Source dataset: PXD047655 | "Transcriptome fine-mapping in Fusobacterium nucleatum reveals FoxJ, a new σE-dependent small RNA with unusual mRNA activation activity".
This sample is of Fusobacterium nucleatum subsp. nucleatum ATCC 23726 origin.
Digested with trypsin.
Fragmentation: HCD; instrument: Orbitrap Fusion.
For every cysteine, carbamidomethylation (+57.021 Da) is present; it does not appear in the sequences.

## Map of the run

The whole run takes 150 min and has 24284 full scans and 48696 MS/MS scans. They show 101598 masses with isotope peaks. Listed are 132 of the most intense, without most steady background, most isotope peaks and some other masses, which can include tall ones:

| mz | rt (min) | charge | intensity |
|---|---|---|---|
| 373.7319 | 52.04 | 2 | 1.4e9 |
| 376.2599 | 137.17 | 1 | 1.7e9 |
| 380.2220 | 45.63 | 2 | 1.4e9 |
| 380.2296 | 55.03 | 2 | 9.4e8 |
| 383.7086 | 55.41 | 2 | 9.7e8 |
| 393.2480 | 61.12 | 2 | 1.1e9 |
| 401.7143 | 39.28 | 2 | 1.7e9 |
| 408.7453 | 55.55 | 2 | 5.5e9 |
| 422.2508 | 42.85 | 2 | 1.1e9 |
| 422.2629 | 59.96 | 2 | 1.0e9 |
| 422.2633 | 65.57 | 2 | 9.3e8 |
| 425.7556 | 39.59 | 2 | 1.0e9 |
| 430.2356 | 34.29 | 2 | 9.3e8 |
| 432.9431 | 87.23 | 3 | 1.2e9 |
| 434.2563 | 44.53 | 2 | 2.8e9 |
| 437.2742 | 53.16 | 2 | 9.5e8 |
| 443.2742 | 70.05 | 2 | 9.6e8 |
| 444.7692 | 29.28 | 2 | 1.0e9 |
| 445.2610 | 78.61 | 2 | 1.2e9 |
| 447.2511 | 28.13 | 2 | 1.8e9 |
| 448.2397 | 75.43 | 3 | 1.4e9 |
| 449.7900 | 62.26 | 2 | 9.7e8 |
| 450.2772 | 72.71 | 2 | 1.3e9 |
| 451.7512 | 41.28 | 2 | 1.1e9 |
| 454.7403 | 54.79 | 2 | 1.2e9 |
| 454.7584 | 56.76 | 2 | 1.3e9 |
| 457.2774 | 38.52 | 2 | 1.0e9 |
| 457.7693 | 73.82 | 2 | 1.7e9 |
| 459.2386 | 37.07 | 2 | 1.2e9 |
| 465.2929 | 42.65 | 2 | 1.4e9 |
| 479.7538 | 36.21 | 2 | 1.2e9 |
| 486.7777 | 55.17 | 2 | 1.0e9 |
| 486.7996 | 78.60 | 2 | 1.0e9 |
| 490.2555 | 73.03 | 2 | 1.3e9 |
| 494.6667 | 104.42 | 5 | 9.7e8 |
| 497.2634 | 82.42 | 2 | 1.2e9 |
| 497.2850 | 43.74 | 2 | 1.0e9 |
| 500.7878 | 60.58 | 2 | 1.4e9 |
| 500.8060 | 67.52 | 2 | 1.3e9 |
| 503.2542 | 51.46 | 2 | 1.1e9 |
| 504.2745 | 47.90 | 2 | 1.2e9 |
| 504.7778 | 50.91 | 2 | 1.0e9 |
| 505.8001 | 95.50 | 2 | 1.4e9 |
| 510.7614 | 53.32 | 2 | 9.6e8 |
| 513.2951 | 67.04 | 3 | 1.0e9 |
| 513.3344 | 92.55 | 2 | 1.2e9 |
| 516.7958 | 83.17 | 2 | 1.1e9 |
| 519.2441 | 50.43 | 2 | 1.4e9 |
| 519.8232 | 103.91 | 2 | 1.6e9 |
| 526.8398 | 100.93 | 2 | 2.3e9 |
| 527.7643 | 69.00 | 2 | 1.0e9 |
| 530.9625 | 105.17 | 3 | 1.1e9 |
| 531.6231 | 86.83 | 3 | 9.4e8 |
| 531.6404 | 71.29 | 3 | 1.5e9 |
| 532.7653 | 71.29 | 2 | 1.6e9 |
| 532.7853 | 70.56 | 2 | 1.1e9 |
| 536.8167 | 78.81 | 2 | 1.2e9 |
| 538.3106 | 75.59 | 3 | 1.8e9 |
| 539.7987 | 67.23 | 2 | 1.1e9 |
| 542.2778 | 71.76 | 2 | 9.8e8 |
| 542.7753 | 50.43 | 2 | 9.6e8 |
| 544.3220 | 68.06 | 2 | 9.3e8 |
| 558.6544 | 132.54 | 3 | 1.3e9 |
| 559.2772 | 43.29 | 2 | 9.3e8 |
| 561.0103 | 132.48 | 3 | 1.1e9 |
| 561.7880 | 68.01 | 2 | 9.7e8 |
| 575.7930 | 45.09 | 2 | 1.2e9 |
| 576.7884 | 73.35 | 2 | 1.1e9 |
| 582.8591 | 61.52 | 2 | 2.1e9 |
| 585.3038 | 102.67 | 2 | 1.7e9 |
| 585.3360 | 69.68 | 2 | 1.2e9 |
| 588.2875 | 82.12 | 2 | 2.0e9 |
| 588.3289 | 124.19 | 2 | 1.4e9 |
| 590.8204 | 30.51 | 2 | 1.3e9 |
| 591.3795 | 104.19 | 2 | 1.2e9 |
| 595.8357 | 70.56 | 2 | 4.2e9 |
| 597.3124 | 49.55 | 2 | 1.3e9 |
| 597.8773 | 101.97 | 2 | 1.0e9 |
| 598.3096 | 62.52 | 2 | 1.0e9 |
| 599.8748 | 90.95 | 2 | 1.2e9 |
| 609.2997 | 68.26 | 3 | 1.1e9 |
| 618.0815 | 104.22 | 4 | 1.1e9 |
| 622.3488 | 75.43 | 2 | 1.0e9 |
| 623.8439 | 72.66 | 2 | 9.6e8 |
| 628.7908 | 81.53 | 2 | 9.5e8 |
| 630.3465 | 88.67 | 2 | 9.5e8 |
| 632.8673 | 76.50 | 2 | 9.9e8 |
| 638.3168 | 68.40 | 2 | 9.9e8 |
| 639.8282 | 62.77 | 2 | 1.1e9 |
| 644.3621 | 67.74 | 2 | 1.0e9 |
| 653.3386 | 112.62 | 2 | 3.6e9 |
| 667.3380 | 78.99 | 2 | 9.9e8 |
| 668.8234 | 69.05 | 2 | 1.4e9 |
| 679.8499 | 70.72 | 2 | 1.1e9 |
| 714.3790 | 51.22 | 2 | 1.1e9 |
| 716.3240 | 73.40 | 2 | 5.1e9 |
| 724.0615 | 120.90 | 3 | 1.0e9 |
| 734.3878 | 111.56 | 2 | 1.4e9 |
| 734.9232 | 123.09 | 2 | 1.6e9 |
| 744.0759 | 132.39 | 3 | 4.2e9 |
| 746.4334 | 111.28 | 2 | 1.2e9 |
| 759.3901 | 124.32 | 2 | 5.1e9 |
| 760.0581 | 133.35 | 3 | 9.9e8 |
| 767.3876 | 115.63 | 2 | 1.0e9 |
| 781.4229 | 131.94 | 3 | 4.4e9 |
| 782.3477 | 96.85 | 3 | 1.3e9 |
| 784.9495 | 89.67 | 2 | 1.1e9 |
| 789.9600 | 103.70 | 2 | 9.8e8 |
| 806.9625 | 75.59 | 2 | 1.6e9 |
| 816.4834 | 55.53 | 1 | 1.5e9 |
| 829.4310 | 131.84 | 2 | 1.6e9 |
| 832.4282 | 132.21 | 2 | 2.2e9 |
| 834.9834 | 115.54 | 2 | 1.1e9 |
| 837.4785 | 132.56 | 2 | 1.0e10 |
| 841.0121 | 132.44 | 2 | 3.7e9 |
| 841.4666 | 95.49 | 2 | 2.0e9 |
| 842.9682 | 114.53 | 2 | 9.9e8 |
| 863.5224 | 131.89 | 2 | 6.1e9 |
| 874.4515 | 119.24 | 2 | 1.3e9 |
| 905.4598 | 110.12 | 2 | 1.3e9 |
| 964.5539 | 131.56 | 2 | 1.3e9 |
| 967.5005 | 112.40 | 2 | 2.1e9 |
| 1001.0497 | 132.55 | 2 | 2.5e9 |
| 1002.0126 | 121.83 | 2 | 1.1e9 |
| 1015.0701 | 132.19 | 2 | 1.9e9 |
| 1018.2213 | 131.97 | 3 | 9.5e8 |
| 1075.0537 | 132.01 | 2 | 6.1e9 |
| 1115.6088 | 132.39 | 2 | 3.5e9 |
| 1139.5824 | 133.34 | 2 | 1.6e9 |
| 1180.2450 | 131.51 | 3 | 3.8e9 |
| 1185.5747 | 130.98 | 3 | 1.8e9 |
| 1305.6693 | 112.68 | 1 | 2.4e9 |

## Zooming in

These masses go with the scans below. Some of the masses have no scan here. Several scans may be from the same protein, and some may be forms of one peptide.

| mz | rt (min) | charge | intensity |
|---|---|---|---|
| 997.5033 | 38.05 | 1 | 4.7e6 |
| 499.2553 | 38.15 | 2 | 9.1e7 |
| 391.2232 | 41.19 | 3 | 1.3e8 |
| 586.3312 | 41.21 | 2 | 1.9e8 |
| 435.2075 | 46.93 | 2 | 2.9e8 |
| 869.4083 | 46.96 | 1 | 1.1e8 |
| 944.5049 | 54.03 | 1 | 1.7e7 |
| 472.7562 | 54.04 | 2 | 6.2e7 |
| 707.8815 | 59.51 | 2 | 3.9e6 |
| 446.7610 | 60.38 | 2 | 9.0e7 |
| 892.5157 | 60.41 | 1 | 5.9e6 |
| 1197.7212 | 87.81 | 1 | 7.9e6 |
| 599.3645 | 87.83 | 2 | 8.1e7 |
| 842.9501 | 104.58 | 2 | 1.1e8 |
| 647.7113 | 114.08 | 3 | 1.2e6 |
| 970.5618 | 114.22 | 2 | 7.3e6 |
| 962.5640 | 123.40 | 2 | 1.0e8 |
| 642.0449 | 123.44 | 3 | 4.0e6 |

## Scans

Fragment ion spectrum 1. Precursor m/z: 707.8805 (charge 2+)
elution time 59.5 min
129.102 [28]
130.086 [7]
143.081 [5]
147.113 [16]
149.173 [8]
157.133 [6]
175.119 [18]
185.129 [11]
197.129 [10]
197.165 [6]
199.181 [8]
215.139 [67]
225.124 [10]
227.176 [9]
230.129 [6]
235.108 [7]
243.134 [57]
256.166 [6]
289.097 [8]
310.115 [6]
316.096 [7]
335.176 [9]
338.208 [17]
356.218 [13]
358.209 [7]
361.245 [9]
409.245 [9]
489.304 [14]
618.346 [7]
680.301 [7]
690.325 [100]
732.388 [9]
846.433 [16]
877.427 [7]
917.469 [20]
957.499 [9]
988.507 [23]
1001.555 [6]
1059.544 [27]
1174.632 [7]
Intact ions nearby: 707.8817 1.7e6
Peak labels: 215.139 a2, 243.134 b2, 129.102 y1-H2O, 1059.544 y11, 988.507 y10, 917.469 y9, 338.208 b3-H2O, 846.433 y8, 147.113 y1, 489.304 y5, 356.218 b3, 185.129 internal-IA, 225.124 b2-H2O, 361.245 y3, 227.176 internal-LI, 409.245 b4-H2O, 732.388 y7, 199.181 internal-LI-CO, 618.346 y6, 130.086 y1-NH3, 157.133 internal-IA-CO, 256.166 internal-IAA, 143.081 internal-AA
Peptide call: ELIAAANNEGATIK
How sure: almost certain
Source protein: Small ribosomal subunit protein uS7 (rpsG, Q8RIM0)

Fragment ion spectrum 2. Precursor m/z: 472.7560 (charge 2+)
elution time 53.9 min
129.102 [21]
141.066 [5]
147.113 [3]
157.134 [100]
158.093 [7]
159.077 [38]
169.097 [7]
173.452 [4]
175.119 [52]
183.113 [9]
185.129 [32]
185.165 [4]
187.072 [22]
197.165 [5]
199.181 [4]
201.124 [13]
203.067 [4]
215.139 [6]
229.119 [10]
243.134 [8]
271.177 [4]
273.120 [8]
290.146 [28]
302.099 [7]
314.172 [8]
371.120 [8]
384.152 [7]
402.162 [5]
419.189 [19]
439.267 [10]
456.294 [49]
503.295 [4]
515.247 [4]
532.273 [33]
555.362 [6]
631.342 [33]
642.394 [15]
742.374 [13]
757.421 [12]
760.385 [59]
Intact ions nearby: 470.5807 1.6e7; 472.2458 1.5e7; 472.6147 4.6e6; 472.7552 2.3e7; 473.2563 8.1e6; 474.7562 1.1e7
Peak labels: 157.134 a2, 760.385 y6, 175.119 y1, 532.273 y4, 631.342 y5, 185.129 b2, 290.146 y2, 419.189 y3, 742.374 y6-H2O, 201.124 internal-EV-CO, 229.119 internal-EV, 273.120 y2-NH3, 314.172 b3, 243.134 internal-IE, 158.093 y1-NH3, 215.139 internal-IE-CO, 402.162 y3-NH3, 515.247 y4-NH3
Peptide call: AIEVIEDR
How sure: almost certain
Source protein: Transcriptional regulator, LysR family (HMPREF0397_1536, D5REA1)
Probable second peptide in the scan: DADSVPALR [z=2] - 187.072 b2, 302.099 b3, 456.294 y4, 555.362 y5, 642.394 y6, 757.421 y7

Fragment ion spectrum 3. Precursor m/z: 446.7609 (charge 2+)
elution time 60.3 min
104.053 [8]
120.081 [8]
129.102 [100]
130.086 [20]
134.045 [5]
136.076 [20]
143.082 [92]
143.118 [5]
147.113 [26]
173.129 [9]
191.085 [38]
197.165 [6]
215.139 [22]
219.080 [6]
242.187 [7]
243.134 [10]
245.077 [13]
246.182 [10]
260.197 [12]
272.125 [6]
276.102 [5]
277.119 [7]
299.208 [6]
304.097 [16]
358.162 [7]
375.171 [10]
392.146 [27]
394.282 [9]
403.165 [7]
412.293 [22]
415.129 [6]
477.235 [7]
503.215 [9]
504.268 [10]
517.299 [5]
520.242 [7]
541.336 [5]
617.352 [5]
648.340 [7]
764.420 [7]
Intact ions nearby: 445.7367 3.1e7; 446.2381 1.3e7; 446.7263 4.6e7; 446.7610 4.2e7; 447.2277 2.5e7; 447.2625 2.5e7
Peak labels: 129.102 y1-H2O, 147.113 y1, 130.086 y1-NH3, 260.197 y2, 503.215 b4-NH3, 120.081 immonium F, 520.242 b4, 764.420 y6, 242.187 y2-H2O, 617.352 y5
Peptide call: KFEDILK
How sure: almost certain
Source protein: Transcriptional regulator, LysR family (HMPREF0397_1536, D5REA1)

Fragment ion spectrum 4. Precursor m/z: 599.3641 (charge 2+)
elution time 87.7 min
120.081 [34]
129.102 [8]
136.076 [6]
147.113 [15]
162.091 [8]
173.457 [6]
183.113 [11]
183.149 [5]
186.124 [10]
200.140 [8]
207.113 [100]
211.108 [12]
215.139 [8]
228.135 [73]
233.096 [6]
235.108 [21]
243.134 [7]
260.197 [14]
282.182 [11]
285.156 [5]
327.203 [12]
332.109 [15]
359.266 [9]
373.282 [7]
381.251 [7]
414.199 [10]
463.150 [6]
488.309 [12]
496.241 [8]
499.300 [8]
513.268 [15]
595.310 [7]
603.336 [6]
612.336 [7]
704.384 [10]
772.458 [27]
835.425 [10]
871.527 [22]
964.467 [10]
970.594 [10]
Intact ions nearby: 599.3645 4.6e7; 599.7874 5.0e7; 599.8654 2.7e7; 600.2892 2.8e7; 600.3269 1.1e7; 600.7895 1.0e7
Peak labels: 228.135 b2, 772.458 y7, 871.527 y8, 147.113 y1, 260.197 y2, 327.203 b3, 211.108 b2-NH3, 488.309 y4, 414.199 internal-GNLE, 970.594 y9, 359.266 y3, 200.140 a2, 129.102 y1-H2O, 285.156 internal-GNL
Peptide call: INVVGNLEVIK
How sure: almost certain
Source protein: Transcriptional regulator, LysR family (HMPREF0397_1536, D5REA1)
Probable second peptide in the scan: SFEMTDDLLK [z=2] - 235.108 b2, 373.282 y3, 603.336 y5, 704.384 y6, 835.425 y7, 964.467 y8

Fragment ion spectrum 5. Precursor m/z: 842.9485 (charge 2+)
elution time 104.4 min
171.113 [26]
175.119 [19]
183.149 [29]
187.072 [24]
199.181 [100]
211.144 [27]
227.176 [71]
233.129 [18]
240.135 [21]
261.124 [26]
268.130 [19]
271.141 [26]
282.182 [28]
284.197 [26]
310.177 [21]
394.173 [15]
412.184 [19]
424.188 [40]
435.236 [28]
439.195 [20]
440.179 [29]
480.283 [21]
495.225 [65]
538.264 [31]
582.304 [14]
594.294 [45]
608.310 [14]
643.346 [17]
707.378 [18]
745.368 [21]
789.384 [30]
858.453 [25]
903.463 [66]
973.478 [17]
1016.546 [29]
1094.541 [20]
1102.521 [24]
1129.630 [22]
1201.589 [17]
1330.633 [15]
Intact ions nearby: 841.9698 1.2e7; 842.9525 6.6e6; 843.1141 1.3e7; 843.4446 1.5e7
Peak labels: 903.463 y7, 495.225 internal-PYYA, 594.294 internal-PYYAV, 424.188 internal-PYY, 538.264 b6-H2O, 789.384 y6-NH3, 1016.546 y8, 440.179 b5-NH3, 271.141 internal-VGN, 187.072 b2, 1129.630 y9, 310.177 y2, 480.283 y4, 439.195 b5-H2O, 268.130 b3-H2O, 643.346 y5
Peptide call: EGVGNVILPYYAVYK
How sure: almost certain
Source protein: Transcriptional regulator, LysR family (HMPREF0397_1536, D5REA1)

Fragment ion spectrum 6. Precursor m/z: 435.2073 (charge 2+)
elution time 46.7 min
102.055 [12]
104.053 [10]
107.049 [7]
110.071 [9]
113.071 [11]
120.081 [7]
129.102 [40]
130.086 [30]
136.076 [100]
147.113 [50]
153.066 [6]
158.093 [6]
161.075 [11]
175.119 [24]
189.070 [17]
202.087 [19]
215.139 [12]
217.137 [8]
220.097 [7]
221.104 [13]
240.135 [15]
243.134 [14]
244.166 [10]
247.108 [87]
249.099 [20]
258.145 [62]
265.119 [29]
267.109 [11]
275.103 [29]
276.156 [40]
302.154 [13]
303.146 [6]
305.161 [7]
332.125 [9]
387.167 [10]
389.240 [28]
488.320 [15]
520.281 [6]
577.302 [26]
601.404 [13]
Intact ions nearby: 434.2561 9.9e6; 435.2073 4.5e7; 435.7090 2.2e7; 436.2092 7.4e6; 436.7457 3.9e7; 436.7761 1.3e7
Peak labels: 136.076 immonium Y, 258.145 y2-H2O, 147.113 y1, 129.102 y1-H2O, 276.156 y2, 130.086 y1-NH3, 275.103 b2-H2O, 265.119 a2, 389.240 y3, 577.302 y5, 189.070 internal-GM, 243.134 internal-IE, 302.154 internal-GMI, 102.055 a1, 215.139 internal-IE-CO, 161.075 internal-GM-CO, 104.053 immonium M, 332.125 b3-H2O, 520.281 y4
Peptide call: EYGMIEK
How sure: almost certain
Source protein: Small ribosomal subunit protein uS7 (rpsG, Q8RIM0)

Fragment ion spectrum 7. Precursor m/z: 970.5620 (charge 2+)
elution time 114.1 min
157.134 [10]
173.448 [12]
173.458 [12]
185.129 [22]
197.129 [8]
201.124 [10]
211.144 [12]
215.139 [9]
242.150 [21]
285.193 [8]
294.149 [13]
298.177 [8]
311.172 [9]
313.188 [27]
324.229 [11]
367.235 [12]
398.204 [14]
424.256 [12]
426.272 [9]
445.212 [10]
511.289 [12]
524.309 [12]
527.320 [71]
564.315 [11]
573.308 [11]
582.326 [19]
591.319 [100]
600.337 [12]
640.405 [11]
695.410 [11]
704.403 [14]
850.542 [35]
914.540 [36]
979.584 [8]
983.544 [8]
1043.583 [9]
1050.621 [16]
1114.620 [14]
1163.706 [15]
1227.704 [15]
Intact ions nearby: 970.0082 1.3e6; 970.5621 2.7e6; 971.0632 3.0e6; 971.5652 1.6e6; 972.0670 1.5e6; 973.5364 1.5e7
Peak labels: 591.319 y5, 527.320 y5-CH4SO, 914.540 y8, 850.542 y8-CH4SO, 313.188 internal-AIGA, 185.129 b2, 242.150 internal-AIG, 582.326 b7-H2O, 1050.621 y10-CH4SO, 1227.704 y11, 1163.706 y11-CH4SO, 1114.620 y10, 704.403 y6, 294.149 y2, 211.144 internal-PL, 600.337 b7, 324.229 internal-PLL, 573.308 y5-H2O, 640.405 y6-CH4SO, 695.410 b8-H2O, 157.134 a2, 445.212 internal-PSLM(ox), 201.124 internal-SI, 1043.583 y9, 426.272 b5, 979.584 y9-CH4SO, 298.177 internal-LPS
Peptide call: IAIGASSIIAEPLLPSLM(ox)K
How sure: almost certain
Source protein: Transcriptional regulator, LysR family (HMPREF0397_1536, D5REA1)

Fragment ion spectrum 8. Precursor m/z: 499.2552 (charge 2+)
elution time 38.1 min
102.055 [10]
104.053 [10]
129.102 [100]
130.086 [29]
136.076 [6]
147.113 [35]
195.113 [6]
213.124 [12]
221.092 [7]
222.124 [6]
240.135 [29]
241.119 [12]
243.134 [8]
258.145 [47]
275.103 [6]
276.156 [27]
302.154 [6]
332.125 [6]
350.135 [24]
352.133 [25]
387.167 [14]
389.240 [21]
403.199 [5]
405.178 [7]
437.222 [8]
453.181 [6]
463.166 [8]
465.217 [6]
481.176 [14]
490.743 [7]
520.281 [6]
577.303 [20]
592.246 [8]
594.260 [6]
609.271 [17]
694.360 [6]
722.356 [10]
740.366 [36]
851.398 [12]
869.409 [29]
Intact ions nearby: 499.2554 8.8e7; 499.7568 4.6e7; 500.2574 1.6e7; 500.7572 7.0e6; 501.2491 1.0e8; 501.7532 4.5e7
Compared with scan 6, this peptide measures about 128.10 Da heavier. The peaks in common include scan 6's y1, y2, y3, y4 and y5.
Peak labels: 129.102 y1-H2O, 258.145 b2, 740.366 y6, 147.113 y1, 240.135 b2-H2O, 869.409 y7, 130.086 y1-NH3, 276.156 y2, 352.133 internal-YGM, 350.135 internal-EYG, 389.240 y3, 577.303 y5, 609.271 b5, 481.176 internal-EYGM, 851.398 b7, 241.119 b2-NH3, 102.055 immonium E, 104.053 immonium M, 722.356 b6, 243.134 internal-IE, 592.246 b5-NH3, 490.743 parent-NH3++, 221.092 internal-YG, 520.281 y4, 136.076 immonium Y, 694.360 a6, 302.154 internal-GMI, 332.125 internal-EYG-H2O, 465.217 internal-YGMI, 403.199 b3-H2O
Peptide call: KEYGMIEK
How sure: almost certain
Source protein: Small ribosomal subunit protein uS7 (rpsG, Q8RIM0)

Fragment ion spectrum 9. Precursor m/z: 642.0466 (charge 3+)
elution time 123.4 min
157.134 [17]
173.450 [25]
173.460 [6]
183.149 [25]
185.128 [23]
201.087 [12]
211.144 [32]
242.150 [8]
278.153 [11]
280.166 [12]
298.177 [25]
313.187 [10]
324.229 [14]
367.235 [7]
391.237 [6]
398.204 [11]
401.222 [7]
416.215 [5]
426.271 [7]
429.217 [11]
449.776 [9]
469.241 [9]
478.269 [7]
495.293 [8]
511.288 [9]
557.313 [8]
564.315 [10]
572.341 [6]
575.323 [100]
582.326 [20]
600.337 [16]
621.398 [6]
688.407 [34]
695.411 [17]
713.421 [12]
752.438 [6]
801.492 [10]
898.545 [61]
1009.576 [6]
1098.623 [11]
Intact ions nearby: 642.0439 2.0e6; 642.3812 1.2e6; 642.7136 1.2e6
Compared with scan 7, this peptide measures about 15.99 Da lighter. The peaks in common include that scan's b2, b5 and b7. Shifted by that mass: scan 7's y2 to 278.153, y5 to 575.323, y6 to 688.407, y8 to 898.545, y10 to 1098.623.
Peak labels: 575.323 y5, 898.545 y8, 688.407 y6, 211.144 internal-PL, 183.149 internal-PL-CO, 298.177 internal-LPS, 185.128 b2, 582.326 b7-H2O, 695.411 b8-H2O, 157.134 a2, 600.337 b7, 324.229 internal-PLL, 280.166 internal-LPS-H2O, 201.087 internal-AE, 713.421 b8, 429.217 internal-PSLM, 1098.623 y10, 278.153 y2, 313.187 internal-AIGA, 801.492 y7, 449.776 y8++, 242.150 internal-AIG, 557.313 y5-H2O, 495.293 b6-H2O, 478.269 y4, 426.271 b5, 391.237 y3, 1009.576 y9-H2O, 621.398 internal-PLLPSL, 572.341 a7
Peptide call: IAIGASSIIAEPLLPSLMK
How sure: almost certain
Source protein: Transcriptional regulator, LysR family (HMPREF0397_1536, D5REA1)

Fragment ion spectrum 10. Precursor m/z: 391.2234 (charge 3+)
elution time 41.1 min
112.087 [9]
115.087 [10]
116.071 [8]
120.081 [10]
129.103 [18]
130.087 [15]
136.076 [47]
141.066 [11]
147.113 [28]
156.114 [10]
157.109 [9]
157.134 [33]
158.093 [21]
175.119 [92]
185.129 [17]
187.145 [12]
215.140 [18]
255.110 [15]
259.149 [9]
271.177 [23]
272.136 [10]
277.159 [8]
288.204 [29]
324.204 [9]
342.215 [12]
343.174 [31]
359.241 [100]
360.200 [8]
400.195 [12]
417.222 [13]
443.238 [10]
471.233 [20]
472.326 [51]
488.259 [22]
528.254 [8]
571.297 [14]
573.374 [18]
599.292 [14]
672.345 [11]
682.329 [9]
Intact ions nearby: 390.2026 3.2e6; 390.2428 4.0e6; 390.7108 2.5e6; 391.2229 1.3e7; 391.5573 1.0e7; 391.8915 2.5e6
Peak labels: 359.241 y3, 175.119 y1, 472.326 y4, 157.134 internal-LA-CO, 343.174 b3, 288.204 y2, 271.177 y2-NH3, 158.093 y1-NH3, 471.233 b4, 573.374 y5, 215.140 internal-TL, 185.129 internal-LA, 571.297 a5, 599.292 b5, 400.195 internal-DRQ, 187.145 internal-TL-CO, 342.215 y3-NH3, 272.136 internal-DR, 443.238 a4, 157.109 y1-H2O, 112.087 immonium R-NH3, 682.329 b6-H2O, 528.254 internal-DRQQ
Peptide call: ADRQQTLAIR
How sure: almost certain
Source protein: Small ribosomal subunit protein uS7 (rpsG, Q8RIM0)

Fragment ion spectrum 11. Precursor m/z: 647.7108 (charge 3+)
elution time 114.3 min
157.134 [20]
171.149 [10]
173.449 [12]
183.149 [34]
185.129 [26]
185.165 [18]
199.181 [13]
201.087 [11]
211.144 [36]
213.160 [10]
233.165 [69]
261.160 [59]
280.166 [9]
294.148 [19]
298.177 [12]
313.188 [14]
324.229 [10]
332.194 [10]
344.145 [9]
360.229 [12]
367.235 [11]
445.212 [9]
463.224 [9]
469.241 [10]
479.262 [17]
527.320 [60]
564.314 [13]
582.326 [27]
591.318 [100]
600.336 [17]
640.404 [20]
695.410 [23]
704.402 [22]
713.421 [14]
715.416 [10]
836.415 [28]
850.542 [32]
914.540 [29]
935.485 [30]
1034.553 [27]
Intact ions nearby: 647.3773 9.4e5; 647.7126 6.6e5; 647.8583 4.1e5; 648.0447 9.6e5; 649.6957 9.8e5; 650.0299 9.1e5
Peak labels: 591.318 y5, 527.320 y5-CH4SO, 850.542 y8-CH4SO, 914.540 y8, 582.326 b7-H2O, 185.129 b2, 695.410 b8-H2O, 704.402 y6, 157.134 a2, 640.404 y6-CH4SO, 294.148 y2, 600.336 b7, 313.188 internal-AIGA, 713.421 b8, 298.177 internal-LPS, 324.229 internal-PLL, 445.212 internal-PSLM(ox), 280.166 internal-LPS-H2O
Peptide call: IAIGASSIIAEPLLPSLM(ox)K selected as M+1
How sure: highly likely
Source protein: Transcriptional regulator, LysR family (HMPREF0397_1536, D5REA1)

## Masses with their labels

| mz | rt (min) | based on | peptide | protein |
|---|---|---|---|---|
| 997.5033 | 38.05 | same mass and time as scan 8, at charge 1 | KEYGMIEK | rpsG |
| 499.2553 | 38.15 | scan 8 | KEYGMIEK | rpsG |
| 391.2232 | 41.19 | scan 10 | ADRQQTLAIR | rpsG |
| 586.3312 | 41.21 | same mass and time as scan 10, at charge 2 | ADRQQTLAIR | rpsG |
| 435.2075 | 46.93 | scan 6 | EYGMIEK | rpsG |
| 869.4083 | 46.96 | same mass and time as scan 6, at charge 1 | EYGMIEK | rpsG |
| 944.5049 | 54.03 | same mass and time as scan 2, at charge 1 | AIEVIEDR | Transcriptional regulator, LysR family (D5REA1) |
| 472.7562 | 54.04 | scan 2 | AIEVIEDR | Transcriptional regulator, LysR family (D5REA1) |
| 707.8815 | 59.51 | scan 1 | ELIAAANNEGATIK | rpsG |
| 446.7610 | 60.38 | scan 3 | KFEDILK | Transcriptional regulator, LysR family (D5REA1) |
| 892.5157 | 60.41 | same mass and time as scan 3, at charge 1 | KFEDILK | Transcriptional regulator, LysR family (D5REA1) |
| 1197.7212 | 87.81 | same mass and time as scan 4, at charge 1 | INVVGNLEVIK | Transcriptional regulator, LysR family (D5REA1) |
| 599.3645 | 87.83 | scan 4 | INVVGNLEVIK | Transcriptional regulator, LysR family (D5REA1) |
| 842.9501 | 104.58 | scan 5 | EGVGNVILPYYAVYK | Transcriptional regulator, LysR family (D5REA1) |
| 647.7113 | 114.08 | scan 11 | IAIGASSIIAEPLLPSLM(ox)K selected as M+1 | Transcriptional regulator, LysR family (D5REA1) |
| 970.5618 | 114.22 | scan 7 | IAIGASSIIAEPLLPSLM(ox)K | Transcriptional regulator, LysR family (D5REA1) |
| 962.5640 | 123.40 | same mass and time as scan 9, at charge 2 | IAIGASSIIAEPLLPSLMK | Transcriptional regulator, LysR family (D5REA1) |
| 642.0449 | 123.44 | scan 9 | IAIGASSIIAEPLLPSLMK | Transcriptional regulator, LysR family (D5REA1) |

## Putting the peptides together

- Scans 1, 6, 8 and 10: 4 peptides of Small ribosomal subunit protein uS7 (rpsG, Q8RIM0). These scans cover residues 93-102, 112-119 and 123-136 of its 156 residues.
- Scans 2, 3, 4, 5, 7, 9 and 11: 5 peptides of Transcriptional regulator, LysR family (HMPREF0397_1536, D5REA1). These scans cover residues 45-51, 100-118, 204-211, 220-230 and 235-249 of its 302 residues.